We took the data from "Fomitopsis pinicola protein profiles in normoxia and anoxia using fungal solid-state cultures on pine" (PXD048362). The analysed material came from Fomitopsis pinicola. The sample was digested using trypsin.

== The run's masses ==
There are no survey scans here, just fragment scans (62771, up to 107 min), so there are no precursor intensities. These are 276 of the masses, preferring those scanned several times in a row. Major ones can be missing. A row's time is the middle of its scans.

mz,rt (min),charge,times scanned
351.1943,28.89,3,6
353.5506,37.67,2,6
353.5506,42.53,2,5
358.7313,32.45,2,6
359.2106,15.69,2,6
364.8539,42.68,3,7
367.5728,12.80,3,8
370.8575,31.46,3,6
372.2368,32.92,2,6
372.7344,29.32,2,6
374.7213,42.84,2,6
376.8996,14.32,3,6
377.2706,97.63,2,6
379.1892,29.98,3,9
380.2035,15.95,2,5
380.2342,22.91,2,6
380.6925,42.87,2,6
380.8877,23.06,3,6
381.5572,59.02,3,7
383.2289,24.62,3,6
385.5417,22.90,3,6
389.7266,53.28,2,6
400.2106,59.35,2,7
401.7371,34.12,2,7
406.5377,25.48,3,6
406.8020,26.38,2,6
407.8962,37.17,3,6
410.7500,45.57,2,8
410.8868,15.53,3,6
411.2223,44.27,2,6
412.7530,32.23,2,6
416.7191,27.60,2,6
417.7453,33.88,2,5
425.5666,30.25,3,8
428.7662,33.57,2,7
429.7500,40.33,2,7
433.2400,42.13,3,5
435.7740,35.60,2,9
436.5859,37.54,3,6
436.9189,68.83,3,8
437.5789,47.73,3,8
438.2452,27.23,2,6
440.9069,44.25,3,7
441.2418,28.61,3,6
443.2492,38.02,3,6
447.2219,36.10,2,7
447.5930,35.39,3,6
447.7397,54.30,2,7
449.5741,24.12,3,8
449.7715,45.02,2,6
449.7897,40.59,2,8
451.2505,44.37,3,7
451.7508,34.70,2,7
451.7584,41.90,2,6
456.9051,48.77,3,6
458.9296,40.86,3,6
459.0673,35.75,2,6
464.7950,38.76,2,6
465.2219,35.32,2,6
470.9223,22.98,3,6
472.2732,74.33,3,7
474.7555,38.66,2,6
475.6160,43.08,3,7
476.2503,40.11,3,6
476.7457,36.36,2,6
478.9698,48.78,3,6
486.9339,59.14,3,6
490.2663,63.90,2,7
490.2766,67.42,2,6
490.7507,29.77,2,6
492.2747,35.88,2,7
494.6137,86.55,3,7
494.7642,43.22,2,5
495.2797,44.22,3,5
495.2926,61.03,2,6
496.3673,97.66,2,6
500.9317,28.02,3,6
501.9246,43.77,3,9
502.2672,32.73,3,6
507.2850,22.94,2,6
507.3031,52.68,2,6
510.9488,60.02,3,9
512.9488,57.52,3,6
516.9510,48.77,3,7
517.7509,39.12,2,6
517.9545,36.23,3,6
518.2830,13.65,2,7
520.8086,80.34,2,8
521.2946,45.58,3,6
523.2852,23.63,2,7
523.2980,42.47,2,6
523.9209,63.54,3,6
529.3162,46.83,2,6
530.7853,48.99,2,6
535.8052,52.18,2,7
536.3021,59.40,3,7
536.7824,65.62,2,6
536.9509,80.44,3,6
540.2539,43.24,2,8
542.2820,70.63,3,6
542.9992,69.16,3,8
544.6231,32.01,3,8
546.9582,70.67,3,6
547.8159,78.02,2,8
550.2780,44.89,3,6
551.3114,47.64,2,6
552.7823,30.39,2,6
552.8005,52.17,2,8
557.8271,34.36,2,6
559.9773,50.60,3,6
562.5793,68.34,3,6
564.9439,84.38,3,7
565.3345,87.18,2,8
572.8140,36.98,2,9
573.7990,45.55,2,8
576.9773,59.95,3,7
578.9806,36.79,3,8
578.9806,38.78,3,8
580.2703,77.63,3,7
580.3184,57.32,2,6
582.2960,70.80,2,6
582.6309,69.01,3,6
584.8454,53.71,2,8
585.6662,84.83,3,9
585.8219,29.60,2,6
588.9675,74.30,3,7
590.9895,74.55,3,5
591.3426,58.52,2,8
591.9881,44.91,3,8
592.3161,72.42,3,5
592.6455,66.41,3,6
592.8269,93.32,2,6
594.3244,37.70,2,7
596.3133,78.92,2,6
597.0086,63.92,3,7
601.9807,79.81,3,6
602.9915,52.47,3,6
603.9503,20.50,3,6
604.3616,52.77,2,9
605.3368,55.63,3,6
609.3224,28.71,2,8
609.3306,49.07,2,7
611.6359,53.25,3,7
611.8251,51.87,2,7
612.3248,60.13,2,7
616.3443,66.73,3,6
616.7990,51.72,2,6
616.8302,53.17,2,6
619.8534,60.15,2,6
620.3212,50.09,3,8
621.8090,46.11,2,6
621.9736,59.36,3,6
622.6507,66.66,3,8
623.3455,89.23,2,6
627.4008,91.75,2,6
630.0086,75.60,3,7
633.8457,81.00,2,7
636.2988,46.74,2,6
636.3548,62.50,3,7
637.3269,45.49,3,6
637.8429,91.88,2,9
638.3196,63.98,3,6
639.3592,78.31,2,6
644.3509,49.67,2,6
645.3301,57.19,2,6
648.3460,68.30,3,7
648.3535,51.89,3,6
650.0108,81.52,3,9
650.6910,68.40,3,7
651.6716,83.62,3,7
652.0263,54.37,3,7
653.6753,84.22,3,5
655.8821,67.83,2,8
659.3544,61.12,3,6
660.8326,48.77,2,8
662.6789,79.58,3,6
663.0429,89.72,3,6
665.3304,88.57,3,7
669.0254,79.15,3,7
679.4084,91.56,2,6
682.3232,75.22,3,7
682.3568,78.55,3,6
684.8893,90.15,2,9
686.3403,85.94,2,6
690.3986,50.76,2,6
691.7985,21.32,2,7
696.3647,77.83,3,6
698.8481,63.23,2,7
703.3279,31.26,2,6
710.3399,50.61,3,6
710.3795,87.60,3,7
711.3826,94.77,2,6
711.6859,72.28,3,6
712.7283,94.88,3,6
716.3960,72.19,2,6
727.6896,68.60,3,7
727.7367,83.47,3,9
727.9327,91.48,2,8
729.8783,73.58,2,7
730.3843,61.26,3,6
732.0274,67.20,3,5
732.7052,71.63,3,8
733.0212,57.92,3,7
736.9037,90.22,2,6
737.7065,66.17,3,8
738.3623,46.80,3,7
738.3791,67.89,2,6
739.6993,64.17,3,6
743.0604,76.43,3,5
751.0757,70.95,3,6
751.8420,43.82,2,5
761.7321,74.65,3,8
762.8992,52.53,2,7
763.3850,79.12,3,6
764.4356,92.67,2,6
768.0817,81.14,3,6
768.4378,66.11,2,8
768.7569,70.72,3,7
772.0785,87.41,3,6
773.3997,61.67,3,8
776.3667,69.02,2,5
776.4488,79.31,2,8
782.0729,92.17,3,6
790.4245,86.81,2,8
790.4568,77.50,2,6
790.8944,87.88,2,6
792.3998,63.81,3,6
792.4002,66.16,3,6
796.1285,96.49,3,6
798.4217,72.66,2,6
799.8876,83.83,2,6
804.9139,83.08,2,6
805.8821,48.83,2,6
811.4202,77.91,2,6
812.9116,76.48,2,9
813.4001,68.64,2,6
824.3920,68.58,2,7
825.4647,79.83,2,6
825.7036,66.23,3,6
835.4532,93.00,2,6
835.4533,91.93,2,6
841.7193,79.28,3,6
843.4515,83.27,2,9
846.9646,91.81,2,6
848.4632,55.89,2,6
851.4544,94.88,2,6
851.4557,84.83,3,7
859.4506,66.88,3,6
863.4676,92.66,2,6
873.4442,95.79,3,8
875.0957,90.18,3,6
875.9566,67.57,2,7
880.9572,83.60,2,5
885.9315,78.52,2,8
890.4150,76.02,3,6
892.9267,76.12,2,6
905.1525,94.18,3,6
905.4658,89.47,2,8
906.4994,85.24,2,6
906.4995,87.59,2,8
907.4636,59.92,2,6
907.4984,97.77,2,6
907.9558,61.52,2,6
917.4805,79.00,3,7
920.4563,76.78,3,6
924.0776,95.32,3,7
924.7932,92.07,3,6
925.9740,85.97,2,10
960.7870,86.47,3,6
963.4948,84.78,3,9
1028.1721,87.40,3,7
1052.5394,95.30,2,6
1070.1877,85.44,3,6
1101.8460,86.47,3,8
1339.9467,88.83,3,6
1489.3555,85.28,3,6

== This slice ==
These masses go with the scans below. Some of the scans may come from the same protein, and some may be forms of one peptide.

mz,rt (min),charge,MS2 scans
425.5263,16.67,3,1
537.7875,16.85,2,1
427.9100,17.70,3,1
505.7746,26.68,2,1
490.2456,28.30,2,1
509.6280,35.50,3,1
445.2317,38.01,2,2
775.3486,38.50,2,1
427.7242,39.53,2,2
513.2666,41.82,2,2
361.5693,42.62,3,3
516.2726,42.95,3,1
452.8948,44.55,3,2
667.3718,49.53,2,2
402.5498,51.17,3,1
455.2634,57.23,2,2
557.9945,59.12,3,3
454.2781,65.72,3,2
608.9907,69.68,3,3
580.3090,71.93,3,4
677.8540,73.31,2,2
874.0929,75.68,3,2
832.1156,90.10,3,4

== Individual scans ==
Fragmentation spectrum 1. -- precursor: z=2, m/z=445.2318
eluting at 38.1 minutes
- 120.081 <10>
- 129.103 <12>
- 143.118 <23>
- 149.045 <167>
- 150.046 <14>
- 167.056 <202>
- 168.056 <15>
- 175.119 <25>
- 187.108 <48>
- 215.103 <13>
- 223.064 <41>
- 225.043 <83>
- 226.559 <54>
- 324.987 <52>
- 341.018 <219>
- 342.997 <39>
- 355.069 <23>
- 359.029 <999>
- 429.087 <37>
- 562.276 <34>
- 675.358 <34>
Fragment matches: 175.119 y1 +R | 562.276 y5 | 675.358 y6 +L | 215.103 b2 +DV | 187.108 a2
Assignment: DVLGQAMR, probability 90%

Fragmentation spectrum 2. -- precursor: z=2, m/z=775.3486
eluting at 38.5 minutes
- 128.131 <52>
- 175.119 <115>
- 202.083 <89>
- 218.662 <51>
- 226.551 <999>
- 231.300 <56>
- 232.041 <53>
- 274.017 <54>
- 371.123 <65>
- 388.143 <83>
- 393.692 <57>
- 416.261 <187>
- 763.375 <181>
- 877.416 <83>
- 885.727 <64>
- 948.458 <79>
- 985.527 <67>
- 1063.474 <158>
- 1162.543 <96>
Fragment matches: 175.119 y1 +R | 763.375 y7 | 877.416 y8 +N | 948.458 y9 +A | 1063.474 y10 +D | 1162.543 y11 +V | 202.083 b2 +SN | 388.143 b4 +AD | 371.123 b4-NH3
Assignment: SNADVDANPDAAFSR, probability 99%

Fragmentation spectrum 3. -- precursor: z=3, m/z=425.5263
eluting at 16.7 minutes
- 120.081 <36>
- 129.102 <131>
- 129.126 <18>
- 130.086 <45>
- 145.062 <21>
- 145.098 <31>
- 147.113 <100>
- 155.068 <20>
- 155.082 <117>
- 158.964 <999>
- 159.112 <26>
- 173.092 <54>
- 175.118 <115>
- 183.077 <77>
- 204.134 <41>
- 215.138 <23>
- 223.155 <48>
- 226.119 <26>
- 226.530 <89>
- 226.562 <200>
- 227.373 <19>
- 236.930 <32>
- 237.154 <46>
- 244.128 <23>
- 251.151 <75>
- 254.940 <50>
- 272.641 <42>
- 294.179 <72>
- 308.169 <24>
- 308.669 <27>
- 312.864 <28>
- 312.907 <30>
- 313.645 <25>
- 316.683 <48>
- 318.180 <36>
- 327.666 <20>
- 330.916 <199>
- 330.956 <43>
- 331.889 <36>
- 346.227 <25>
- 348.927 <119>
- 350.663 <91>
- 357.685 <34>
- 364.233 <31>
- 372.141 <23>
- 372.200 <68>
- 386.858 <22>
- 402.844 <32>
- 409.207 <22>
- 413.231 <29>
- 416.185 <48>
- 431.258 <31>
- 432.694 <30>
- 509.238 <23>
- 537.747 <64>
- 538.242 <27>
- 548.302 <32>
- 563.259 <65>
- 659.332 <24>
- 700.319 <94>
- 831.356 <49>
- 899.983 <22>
Fragment matches: 175.118 y1 +R | 563.259 y4 +EQM | 700.319 y5 +H | 350.663 y5^2 | 831.356 y6 +M | 416.185 y6^2 | 509.238 y8^2 +SV | 537.747 y9^2 +G | 183.077 b2-H2O | 173.092 a2
Assignment: EAGSVMHEQMR, probability 99%

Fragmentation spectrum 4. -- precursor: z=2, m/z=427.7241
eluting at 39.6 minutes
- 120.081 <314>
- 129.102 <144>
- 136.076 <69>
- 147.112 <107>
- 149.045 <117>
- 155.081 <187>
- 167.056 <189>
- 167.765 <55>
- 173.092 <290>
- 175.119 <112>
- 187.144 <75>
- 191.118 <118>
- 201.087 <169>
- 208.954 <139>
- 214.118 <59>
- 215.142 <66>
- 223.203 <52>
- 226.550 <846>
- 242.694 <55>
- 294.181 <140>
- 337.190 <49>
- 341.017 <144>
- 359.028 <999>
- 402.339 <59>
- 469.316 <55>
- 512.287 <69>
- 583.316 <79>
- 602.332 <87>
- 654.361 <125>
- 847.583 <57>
Fragment matches: 147.112 y1 +K | 294.181 y2 +F | 512.287 y4 +AF | 654.361 y6 +AA | 201.087 b2 +AE | 129.102 y1-H2O | 173.092 a2 | 214.118 internal AAA | 120.081 immonium F
Assignment: AEAAAFFK, probability 99%

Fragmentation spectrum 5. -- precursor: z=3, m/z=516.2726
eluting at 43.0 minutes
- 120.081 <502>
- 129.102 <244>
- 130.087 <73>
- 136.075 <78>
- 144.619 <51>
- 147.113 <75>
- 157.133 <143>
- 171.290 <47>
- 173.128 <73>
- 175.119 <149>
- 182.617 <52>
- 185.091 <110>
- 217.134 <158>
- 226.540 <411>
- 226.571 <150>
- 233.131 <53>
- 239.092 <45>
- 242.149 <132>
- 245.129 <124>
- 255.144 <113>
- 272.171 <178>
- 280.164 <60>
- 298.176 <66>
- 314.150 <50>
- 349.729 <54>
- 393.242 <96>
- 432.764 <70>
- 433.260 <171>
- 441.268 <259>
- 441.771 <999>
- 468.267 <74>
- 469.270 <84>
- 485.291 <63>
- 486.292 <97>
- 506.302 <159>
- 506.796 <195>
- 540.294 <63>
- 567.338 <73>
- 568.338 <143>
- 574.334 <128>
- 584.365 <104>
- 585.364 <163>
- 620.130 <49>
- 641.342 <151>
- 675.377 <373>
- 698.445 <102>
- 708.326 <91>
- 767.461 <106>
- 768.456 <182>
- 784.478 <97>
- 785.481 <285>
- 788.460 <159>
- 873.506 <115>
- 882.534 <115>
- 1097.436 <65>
Fragment matches: 175.119 y1 +R | 540.294 y4 +FAF | 641.342 y5 +T | 708.326 b6 | 120.081 immonium F
Assignment: KHEPSEVVTFAFR, probability 80%

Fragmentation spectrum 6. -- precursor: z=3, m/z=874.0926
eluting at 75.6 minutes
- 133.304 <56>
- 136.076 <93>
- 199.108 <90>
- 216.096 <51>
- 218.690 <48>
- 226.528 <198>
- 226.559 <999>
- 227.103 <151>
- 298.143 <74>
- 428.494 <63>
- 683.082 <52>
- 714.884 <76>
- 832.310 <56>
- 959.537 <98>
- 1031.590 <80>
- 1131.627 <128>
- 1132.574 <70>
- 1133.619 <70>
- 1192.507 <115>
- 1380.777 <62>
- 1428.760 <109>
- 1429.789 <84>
Fragment matches: 959.537 y9 | 1131.627 y11 +TA | 1428.760 y14 +PEA | 714.884 y14^2 | 1192.507 b10 | 216.096 a2 | 136.076 immonium Y
Assignment: NEDKYANVEEPEATAEEIALSGIK, probability 60%

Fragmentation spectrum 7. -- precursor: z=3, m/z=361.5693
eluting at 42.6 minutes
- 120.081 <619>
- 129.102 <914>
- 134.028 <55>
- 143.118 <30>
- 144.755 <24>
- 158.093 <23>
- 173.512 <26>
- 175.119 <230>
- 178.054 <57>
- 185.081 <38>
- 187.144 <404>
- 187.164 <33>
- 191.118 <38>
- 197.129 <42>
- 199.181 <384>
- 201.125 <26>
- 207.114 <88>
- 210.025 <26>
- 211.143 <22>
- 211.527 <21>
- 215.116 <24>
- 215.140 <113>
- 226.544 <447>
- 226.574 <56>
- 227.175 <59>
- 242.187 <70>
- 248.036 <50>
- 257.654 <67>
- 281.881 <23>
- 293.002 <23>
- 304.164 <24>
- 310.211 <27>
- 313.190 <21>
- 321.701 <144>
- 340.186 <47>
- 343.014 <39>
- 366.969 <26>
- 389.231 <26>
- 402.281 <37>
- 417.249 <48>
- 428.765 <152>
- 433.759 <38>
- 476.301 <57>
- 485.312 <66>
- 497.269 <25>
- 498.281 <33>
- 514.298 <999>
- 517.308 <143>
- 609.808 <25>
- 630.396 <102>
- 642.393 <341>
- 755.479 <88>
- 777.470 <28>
Fragment matches: 175.119 y1 +R | 304.164 y2 +E | 417.249 y3 +L | 514.298 y4 +P | 257.654 y4^2 | 642.393 y5 +K | 321.701 y5^2 | 755.479 y6 +L | 428.765 y7^2 +T | 485.312 y8^2 +L | 227.175 b2 +LL | 158.093 y1-NH3 | 497.269 y4-NH3 | 313.190 y5-NH3^2 | 476.301 y8-H2O^2 | 310.211 b3-H2O | 199.181 a2 | 187.144 internal LT-CO | 197.129 internal LT-H2O | 211.143 internal PL | 215.140 internal LT | 242.187 internal LK | 340.186 internal PLE
Assignment: LLTLKPLER, probability 99%

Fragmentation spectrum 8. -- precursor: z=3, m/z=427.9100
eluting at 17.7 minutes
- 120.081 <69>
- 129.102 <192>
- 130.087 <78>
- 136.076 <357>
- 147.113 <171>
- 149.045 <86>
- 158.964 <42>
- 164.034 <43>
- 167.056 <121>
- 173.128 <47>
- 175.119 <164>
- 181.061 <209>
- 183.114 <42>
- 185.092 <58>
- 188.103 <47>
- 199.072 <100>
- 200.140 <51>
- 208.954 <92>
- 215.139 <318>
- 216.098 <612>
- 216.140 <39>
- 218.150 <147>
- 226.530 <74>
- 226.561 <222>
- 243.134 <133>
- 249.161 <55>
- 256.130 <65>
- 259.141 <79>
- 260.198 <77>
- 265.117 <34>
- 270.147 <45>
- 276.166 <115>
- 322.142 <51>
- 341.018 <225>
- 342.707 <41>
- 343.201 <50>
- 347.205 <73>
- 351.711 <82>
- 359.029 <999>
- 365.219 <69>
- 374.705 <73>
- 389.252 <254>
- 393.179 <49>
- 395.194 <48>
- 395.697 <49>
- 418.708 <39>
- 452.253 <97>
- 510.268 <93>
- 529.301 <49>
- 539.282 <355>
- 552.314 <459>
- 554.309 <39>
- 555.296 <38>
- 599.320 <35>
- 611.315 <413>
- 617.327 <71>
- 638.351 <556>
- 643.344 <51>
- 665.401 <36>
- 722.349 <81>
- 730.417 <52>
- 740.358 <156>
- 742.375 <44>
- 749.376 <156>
Fragment matches: 175.119 y1 +R | 276.166 y2 +T | 389.252 y3 +L | 552.314 y4 +Y | 665.401 y5 +I | 129.102 b2^2 +KK | 617.327 b6 | 730.417 b7 +I | 554.309 b10^2 +YLT | 259.141 y2-NH3 | 599.320 b6-H2O | 136.076 immonium Y
Assignment: KKDGTSIYLTR, probability 99%

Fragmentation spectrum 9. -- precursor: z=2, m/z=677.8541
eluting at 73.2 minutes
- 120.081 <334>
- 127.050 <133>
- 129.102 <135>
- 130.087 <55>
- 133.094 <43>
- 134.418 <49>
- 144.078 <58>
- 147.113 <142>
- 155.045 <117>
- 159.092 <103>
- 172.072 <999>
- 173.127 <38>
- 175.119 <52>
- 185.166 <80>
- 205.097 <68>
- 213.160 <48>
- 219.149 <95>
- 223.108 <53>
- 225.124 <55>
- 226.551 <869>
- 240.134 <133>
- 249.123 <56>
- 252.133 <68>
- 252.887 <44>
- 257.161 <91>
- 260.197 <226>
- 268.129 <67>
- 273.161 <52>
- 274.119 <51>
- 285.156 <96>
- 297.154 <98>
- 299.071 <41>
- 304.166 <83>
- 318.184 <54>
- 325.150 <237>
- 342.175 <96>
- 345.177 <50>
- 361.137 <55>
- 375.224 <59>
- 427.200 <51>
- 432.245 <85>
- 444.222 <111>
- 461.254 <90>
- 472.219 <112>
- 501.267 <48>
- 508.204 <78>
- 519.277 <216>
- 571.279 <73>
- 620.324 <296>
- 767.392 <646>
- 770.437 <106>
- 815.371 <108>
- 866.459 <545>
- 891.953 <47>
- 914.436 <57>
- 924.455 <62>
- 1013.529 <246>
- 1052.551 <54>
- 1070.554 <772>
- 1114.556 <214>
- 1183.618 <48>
Fragment matches: 147.113 y1 +K | 260.197 y2 +L | 375.224 y3 +D | 432.245 y4 +G | 519.277 y5 +S | 620.324 y6 +T | 767.392 y7 +F | 866.459 y8 +V | 1013.529 y9 +F | 1070.554 y10 +G | 172.072 b2 +GN | 285.156 b3 +I | 342.175 b4 +G | 129.102 y1-H2O | 130.087 y1-NH3 | 501.267 y5-H2O | 1052.551 y10-H2O | 155.045 b2-NH3 | 268.129 b3-NH3 | 325.150 b4-NH3 | 472.219 b5-NH3 | 144.078 a2 | 257.161 a3 | 205.097 internal GF | 249.123 internal FT | 304.166 internal GFV | 318.184 internal IGF | 361.137 internal TSGD | 120.081 immonium F
Assignment: GNIGFVFTSGDLK, probability 99%

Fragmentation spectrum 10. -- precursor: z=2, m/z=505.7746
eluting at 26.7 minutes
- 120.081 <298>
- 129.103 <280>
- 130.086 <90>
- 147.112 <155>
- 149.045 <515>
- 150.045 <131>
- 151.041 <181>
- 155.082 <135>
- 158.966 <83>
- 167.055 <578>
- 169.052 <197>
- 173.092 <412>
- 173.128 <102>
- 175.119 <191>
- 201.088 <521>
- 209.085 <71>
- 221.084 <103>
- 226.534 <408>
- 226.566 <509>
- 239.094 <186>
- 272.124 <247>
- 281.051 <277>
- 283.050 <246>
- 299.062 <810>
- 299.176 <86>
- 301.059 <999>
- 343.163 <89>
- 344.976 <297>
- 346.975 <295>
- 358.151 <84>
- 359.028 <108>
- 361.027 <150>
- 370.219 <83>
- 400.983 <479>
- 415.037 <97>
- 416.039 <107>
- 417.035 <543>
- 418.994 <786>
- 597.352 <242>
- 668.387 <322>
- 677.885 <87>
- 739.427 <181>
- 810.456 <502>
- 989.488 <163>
Compared with scan 4, the neutral mass is about 156.10 Da heavier. The peaks in common include scan 4's b2. Moved by the same mass: scan 4's y4 to 668.387 (y5 here), y6 to 810.456 (y7 here).
Fragment matches: 175.119 y1 +R | 597.352 y4 +FFK | 299.176 y4^2 | 668.387 y5 +A | 739.427 y6 +A | 370.219 y6^2 | 810.456 y7 +A | 201.088 b2 +AE | 272.124 b3 +A | 343.163 b4 +A | 173.092 a2 | 120.081 immonium F
Assignment: AEAAAFFKR, probability 99%

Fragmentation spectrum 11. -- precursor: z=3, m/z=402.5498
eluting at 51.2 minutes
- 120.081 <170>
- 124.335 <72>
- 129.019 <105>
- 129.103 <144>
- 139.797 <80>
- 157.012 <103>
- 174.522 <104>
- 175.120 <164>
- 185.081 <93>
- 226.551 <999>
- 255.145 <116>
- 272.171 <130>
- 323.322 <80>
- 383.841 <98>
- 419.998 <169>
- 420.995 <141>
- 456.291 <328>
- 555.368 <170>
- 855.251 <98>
Fragment matches: 175.120 y1 +R | 272.171 y2 +P | 456.291 y4 +AL | 555.368 y5 +V | 255.145 y2-NH3 | 120.081 immonium F
Assignment: KEDFMVALPR, probability 90%

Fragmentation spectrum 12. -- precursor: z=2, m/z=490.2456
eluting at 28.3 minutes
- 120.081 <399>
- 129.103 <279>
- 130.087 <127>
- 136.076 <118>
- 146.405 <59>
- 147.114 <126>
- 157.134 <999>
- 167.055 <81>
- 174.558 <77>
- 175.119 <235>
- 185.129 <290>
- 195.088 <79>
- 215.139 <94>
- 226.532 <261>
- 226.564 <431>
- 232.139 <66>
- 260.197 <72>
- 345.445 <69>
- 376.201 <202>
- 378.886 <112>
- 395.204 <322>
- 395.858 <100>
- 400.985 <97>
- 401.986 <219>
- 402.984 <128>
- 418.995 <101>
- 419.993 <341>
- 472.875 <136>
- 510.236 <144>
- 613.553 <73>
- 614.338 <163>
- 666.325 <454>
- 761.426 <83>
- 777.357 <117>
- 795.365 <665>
Fragment matches: 175.119 y1 +R | 232.139 y2 +G | 395.204 y3 +Y | 510.236 y4 +D | 666.325 y6 +GV | 795.365 y7 +E | 185.129 b2 +AI | 777.357 y7-H2O | 157.134 a2 | 136.076 immonium Y
Assignment: AIEGVDYGR, probability 99%

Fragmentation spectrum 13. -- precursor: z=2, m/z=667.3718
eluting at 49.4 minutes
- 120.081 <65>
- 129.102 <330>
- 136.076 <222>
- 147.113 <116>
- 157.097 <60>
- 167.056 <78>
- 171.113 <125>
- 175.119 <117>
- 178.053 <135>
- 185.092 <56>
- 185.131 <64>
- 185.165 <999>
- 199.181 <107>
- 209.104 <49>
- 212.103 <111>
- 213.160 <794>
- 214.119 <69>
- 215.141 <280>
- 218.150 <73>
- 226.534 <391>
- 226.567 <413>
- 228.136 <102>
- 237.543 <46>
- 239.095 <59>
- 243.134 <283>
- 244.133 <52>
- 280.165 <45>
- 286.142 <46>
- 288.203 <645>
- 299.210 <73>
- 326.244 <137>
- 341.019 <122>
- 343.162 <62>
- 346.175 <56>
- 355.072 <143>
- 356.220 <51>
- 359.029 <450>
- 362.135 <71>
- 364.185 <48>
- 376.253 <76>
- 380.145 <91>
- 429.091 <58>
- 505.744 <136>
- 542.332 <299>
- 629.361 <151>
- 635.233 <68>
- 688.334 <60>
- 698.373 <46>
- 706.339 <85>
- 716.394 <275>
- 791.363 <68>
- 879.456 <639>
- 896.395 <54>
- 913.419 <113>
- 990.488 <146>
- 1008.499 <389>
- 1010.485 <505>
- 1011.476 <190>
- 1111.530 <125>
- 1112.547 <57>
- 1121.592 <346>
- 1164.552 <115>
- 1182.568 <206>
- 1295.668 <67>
Fragment matches: 147.113 y1 +K | 218.150 y2 +A | 542.332 y5 +PNI | 629.361 y6 +S | 716.394 y7 +S | 879.456 y8 +Y | 1008.499 y9 +E | 1121.592 y10 +I | 213.160 b2 +VI | 326.244 b3 +I | 129.102 y1-H2O | 990.488 y9-H2O | 185.165 a2 | 157.097 internal SP-CO | 185.092 internal SP | 212.103 internal PN | 215.141 internal IE-CO | 243.134 internal IE | 356.220 internal IIE | 362.135 internal EYS-H2O | 380.145 internal EYS | 136.076 immonium Y
Assignment: VIIEYSSPNIAK, probability 99%
Apparently also in the isolation window: IGGVESYIATPSGDYDKTK, charge 3, m/z 667.67; its peaks: 171.113 b2 | 228.136 b3 | 376.253 y3 | 706.339 b7 | 1010.485 y9 | 1111.530 y10 | 1182.568 y11

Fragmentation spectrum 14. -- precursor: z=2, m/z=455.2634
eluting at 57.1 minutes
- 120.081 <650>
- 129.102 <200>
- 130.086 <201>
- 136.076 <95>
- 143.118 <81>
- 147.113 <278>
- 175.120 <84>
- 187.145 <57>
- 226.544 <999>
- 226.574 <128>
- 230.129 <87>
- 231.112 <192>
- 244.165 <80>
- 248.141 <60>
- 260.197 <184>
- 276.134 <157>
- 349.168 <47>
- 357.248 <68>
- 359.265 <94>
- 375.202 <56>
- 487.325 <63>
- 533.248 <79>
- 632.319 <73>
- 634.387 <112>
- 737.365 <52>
Fragment matches: 147.113 y1 +K | 260.197 y2 +L | 359.265 y3 +V | 487.325 y4 +Q | 244.165 y4^2 | 634.387 y5 +F | 276.134 b2 +QF | 129.102 y1-H2O | 130.086 y1-NH3 | 533.248 b4-H2O | 632.319 b5-H2O | 248.141 a2 | 375.202 internal FQV | 120.081 immonium F
Assignment: QFFQVLK, probability 99%

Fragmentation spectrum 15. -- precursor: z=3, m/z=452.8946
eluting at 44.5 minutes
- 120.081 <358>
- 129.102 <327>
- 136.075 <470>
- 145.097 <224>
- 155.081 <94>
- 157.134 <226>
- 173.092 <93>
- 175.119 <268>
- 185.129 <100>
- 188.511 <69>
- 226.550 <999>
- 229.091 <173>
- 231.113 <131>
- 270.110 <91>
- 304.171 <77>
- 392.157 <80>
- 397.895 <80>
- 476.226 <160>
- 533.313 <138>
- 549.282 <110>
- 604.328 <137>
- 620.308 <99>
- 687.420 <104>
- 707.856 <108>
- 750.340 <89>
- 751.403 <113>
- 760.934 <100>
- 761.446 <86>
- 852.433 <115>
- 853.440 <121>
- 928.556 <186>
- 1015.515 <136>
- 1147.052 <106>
Fragment matches: 175.119 y1 +R | 476.226 y3 +WD | 604.328 y4 +K | 751.403 y5 +F | 852.433 y6 +T | 1015.515 y7 +Y | 392.157 internal NNY | 120.081 immonium F | 136.075 immonium Y | 853.440 y6 isotope
Assignment: INNYTFKWDR, probability 99%

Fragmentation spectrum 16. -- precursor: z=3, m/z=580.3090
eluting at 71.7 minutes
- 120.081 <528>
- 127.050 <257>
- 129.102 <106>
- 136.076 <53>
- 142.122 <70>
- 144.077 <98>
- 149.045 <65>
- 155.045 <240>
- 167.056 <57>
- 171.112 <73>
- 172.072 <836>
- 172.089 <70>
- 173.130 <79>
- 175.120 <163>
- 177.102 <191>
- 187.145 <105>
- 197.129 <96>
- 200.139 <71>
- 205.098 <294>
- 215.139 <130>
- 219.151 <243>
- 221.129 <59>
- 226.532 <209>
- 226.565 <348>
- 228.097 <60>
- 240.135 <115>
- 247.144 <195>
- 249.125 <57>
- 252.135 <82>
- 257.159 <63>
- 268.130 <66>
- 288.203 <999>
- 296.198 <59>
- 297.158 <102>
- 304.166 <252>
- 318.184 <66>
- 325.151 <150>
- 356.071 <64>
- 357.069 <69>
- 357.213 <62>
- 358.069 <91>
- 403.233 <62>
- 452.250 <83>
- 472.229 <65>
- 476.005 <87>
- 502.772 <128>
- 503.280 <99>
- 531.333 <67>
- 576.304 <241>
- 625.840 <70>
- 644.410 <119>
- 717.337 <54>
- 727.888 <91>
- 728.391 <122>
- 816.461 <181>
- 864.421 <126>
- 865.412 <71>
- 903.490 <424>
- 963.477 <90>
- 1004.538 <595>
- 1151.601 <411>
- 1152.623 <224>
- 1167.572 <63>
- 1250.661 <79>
Against scan 9, the neutral mass is about 384.21 Da heavier. Recurring here: scan 9's b2. Shifted by that mass: scan 9's y1 to 531.333 (y4 here), y2 to 644.410 (y5 here), y4 to 816.461 (y7 here), y5 to 903.490 (y8 here), y6 to 1004.538 (y9 here).
Fragment matches: 175.120 y1 +R | 288.203 y2 +I | 403.233 y3 +D | 531.333 y4 +K | 644.410 y5 +L | 816.461 y7 +GD | 903.490 y8 +S | 452.250 y8^2 | 1004.538 y9 +T | 502.772 y9^2 | 1151.601 y10 +F | 576.304 y10^2 | 1250.661 y11 +V | 625.840 y11^2 | 727.888 y13^2 +GF | 172.072 b2 +GN | 155.045 b2-NH3 | 268.130 b3-NH3 | 325.151 b4-NH3 | 144.077 a2 | 257.159 a3 | 171.112 internal IG | 177.102 internal GF-CO | 205.098 internal GF | 219.151 internal FV-CO | 221.129 internal FT-CO | 247.144 internal FV | 249.125 internal FT | 304.166 internal GFV | 318.184 internal IGF | 357.213 internal DLK | 120.081 immonium F | 728.391 y13^2 isotope
Assignment: GNIGFVFTSGDLKDIR, probability 99%

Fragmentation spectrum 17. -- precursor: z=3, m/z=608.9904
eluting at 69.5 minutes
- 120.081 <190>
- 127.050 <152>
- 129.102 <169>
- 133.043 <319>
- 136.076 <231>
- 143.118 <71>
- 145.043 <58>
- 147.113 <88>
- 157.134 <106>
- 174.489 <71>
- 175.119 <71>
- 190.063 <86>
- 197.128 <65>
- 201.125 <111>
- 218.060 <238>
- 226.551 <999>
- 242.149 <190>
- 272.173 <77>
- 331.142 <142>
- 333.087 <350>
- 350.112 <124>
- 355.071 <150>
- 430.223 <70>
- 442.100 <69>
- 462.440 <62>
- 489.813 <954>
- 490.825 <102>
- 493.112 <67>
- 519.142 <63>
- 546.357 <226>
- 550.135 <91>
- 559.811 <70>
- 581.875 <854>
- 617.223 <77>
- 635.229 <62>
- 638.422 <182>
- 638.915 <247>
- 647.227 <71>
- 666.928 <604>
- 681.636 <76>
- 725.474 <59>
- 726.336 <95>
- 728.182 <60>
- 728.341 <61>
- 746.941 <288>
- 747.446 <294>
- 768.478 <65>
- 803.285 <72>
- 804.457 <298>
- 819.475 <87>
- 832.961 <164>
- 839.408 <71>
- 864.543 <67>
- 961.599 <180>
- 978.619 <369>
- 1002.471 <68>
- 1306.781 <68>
Fragment matches: 175.119 y1 +R | 272.173 y2 +P | 725.474 y6 | 978.619 y9 +PGV | 489.813 y9^2 | 546.357 y10^2 +L | 581.875 y11^2 +A | 638.422 y12^2 +I | 666.928 y13^2 +G | 746.941 y14^2 +C[Carbamidomethyl] | 804.457 y15^2 +D | 832.961 y16^2 +G | 218.060 b2 +C[Carbamidomethyl]G | 333.087 b3 +D | 493.112 b4 +C[Carbamidomethyl] | 550.135 b5 +G | 864.543 y8-NH3 | 961.599 y9-NH3 | 133.043 a1 | 190.063 a2 | 242.149 internal GIA | 331.142 internal C[Carbamidomethyl]GI | 747.446 y14^2 isotope
Assignment: C[Carbamidomethyl]GDC[Carbamidomethyl]GIALPGVIALRPR, probability 99%

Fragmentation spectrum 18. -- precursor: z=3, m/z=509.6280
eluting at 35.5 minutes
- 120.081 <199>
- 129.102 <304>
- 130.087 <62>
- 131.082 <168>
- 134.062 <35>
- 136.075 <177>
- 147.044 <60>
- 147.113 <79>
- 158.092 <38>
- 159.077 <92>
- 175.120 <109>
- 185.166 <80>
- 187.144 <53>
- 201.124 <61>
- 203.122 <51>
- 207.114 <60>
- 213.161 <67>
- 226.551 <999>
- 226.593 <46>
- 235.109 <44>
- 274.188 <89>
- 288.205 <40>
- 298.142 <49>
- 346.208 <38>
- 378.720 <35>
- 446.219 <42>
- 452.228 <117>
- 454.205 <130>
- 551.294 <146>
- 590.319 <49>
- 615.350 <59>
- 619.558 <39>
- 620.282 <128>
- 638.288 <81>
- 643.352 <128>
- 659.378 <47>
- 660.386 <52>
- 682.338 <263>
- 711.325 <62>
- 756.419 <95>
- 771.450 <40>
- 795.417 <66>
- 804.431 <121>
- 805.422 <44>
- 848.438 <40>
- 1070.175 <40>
Fragment matches: 147.113 y1 +K | 346.208 y3 +AQ | 659.378 y6 +AEL | 756.419 y7 +P | 378.720 y7^2 | 643.352 b5 | 771.450 b6 +K | 129.102 y1-H2O | 130.087 y1-NH3 | 120.081 immonium F
Assignment: FRLPEKPAELAQK, probability 90%
Apparently also in the isolation window: SSHAAPSPLMVYNR, charge 3, m/z 510.59; its peaks: 175.120 y1 | 452.228 y3 | 454.205 b5 | 551.294 y4 | 638.288 b7 | 682.338 y5 | 795.417 y6

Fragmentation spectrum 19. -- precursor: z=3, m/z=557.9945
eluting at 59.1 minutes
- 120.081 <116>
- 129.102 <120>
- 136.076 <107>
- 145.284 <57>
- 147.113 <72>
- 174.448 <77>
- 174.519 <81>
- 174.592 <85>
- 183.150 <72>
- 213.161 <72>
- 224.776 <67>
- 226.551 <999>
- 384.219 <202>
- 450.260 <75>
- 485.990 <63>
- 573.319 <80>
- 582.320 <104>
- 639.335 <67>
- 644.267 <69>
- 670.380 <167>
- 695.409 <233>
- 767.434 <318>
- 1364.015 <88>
Fragment matches: 147.113 y1 +K | 573.319 y5 | 670.380 y6 +P | 767.434 y7 +P | 384.219 y7^2 | 582.320 b5 | 695.409 b6 +L | 129.102 y1-H2O
Assignment: KNPELLPLPPPSEIK, probability 90%

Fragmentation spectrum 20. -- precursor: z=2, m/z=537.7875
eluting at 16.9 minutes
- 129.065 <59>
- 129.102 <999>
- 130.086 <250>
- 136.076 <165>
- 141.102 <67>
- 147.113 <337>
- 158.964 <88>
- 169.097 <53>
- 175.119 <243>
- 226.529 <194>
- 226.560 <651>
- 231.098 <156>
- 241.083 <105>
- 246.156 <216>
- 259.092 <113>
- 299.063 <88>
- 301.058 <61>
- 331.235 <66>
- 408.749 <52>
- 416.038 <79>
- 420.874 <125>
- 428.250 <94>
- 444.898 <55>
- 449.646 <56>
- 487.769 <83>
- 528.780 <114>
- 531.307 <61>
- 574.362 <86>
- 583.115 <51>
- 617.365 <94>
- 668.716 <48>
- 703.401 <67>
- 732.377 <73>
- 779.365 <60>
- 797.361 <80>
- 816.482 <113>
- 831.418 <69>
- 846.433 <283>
Fragment matches: 147.113 y1 +K | 331.235 y3 +AI | 574.362 y5 +KD | 703.401 y6 +E | 816.482 y7 +L | 408.749 y7^2 | 259.092 b2 +EE | 129.102 y1-H2O | 130.086 y1-NH3 | 428.250 y4-H2O | 241.083 b2-H2O | 797.361 b7-H2O | 231.098 a2 | 528.780 precursor-H2O^2
Assignment: EELEKDAIK, probability 99%

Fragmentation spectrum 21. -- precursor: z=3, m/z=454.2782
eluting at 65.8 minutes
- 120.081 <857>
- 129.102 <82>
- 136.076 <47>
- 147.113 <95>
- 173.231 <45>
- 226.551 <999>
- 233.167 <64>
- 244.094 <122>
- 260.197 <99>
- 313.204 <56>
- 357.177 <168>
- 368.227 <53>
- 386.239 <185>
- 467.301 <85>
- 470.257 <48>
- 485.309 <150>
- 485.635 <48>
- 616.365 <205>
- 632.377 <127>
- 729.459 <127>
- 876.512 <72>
Fragment matches: 147.113 y1 +K | 260.197 y2 +I | 616.365 y5 +DQI | 729.459 y6 +L | 876.512 y7 +F | 386.239 b4 | 485.309 b5 +V | 632.377 b6 +F | 129.102 y1-H2O | 368.227 b4-H2O | 467.301 b5-H2O | 244.094 internal DQ | 357.177 internal LDQ | 120.081 immonium F
Assignment: KGTVVFLDQIIK, probability 99%

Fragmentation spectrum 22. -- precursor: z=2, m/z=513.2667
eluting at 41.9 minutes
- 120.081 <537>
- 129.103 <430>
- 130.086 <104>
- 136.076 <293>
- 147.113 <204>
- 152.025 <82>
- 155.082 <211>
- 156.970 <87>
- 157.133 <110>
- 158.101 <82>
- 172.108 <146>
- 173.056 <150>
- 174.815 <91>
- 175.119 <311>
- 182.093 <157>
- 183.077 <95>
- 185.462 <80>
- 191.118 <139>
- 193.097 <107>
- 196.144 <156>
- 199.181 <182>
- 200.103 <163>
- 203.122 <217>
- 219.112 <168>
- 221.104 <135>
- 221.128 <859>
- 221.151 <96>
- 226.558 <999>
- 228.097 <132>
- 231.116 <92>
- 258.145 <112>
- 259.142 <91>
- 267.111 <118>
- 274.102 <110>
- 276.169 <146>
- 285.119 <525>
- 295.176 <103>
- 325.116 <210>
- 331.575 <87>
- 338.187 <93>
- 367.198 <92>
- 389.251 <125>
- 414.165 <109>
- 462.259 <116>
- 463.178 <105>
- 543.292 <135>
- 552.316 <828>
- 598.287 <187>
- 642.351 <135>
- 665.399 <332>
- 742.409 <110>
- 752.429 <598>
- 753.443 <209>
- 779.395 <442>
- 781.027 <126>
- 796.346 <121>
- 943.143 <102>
Relative to scan 8, the neutral mass is about 256.19 Da lighter. The peaks in common include that scan's y1, y2, y3, y4 and y5.
Fragment matches: 175.119 y1 +R | 276.169 y2 +T | 389.251 y3 +L | 552.316 y4 +Y | 665.399 y5 +I | 752.429 y6 +S | 173.056 b2 +DG | 274.102 b3 +T | 259.142 y2-NH3 | 136.076 immonium Y
Assignment: DGTSIYLTR, probability 99%

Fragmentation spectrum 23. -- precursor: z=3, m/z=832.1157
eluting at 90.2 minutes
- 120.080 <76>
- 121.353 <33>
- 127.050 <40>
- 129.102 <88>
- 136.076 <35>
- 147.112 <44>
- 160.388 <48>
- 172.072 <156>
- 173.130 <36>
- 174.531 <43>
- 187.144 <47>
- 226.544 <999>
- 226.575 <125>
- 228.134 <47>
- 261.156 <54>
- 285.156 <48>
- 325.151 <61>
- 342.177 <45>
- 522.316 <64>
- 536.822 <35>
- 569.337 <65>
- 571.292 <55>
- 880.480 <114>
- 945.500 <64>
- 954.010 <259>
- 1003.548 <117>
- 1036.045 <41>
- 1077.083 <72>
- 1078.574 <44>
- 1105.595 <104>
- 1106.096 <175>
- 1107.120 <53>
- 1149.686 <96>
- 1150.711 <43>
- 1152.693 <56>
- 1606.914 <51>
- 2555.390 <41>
Relative to scan 16, this peptide measures about 755.42 Da heavier. Shared peaks include that scan's b2. Moved by the same mass, divided by the ion's charge: scan 16's y9^2 to 880.480 (y16^2 here), y10^2 to 954.010 (y17^2 here), y11^2 to 1003.548 (y18^2 here), y13^2 to 1105.595 (y20^2 here).
Fragment matches: 147.112 y1 +K | 261.156 y2 +N | 522.316 y9^2 | 880.480 y16^2 | 954.010 y17^2 +F | 1003.548 y18^2 +V | 1077.083 y19^2 +F | 1105.595 y20^2 +G | 172.072 b2 +GN | 285.156 b3 +I | 342.177 b4 +G | 129.102 y1-H2O | 945.500 y17-NH3^2 | 325.151 b4-NH3 | 571.292 b6-NH3 | 120.080 immonium F | 1106.096 y20^2 isotope
Assignment: GNIGFVFTSGDLKDIRDIITANK, probability 90%

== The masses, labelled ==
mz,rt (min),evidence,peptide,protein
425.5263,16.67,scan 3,EAGSVMHEQMR,arginine--tRNA ligase (S8FVF7)
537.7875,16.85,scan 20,EELEKDAIK,arginine--tRNA ligase (S8FVF7)
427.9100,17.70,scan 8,KKDGTSIYLTR,arginine--tRNA ligase (S8FVF7)
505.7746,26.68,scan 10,AEAAAFFKR,arginine--tRNA ligase (S8FVF7)
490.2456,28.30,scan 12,AIEGVDYGR,arginine--tRNA ligase (S8FVF7)
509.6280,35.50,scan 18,FRLPEKPAELAQK,arginine--tRNA ligase (S8FVF7)
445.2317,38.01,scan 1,DVLGQAMR,arginine--tRNA ligase (S8FVF7)
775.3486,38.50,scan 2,SNADVDANPDAAFSR,Pkinase-domain-containing protein (S8DNV3)
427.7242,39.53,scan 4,AEAAAFFK,arginine--tRNA ligase (S8FVF7)
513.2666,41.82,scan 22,DGTSIYLTR,arginine--tRNA ligase (S8FVF7)
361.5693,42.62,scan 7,LLTLKPLER,arginine--tRNA ligase (S8FVF7)
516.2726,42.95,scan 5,KHEPSEVVTFAFR (uncertain),"arginine--tRNA ligase (S8FVF7), if the peptide is right"
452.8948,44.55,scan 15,INNYTFKWDR,arginine--tRNA ligase (S8FVF7)
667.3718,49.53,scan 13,VIIEYSSPNIAK,arginine--tRNA ligase (S8FVF7)
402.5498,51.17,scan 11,KEDFMVALPR,arginine--tRNA ligase (S8FVF7)
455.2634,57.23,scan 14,QFFQVLK,arginine--tRNA ligase (S8FVF7)
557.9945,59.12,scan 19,KNPELLPLPPPSEIK,arginine--tRNA ligase (S8FVF7)
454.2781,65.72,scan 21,KGTVVFLDQIIK,arginine--tRNA ligase (S8FVF7)
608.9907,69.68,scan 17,C[Carbamidomethyl]GDC[Carbamidomethyl]GIALPGVIALRPR,Ribosomal protein L34e (S8DUW6)
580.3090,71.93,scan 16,GNIGFVFTSGDLKDIR,60S acidic ribosomal protein P0 (A0A165TLM8)
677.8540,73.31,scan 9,GNIGFVFTSGDLK,60S acidic ribosomal protein P0 (A0A165TLM8)
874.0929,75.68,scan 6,NEDKYANVEEPEATAEEIALSGIK (uncertain),"arginine--tRNA ligase (S8FVF7), if the peptide is right"
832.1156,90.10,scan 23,GNIGFVFTSGDLKDIRDIITANK,60S acidic ribosomal protein P0 (A0A165TLM8)

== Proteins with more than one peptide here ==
- Scans 1, 3, 4, 7, 8, 10, 11, 12, 13, 14, 15, 18, 19, 20, 21 and 22: 16 peptides of arginine--tRNA ligase (FOMPIDRAFT_1119011, S8FVF7, Fomitopsis schrenkii). These scans cover residues 62-93, 156-167, 221-229, 250-258, 342-352, 383-389, 414-436, 470-479, 504-518 and 594-610 of its 611 residues. Scans 5 and 6 may belong here too.
- Scans 9, 16 and 23: 3 peptides of 60S acidic ribosomal protein P0 (DAEQUDRAFT_721688, A0A165TLM8, Daedalea quercina). These scans cover residues 82-104 of its 314 residues.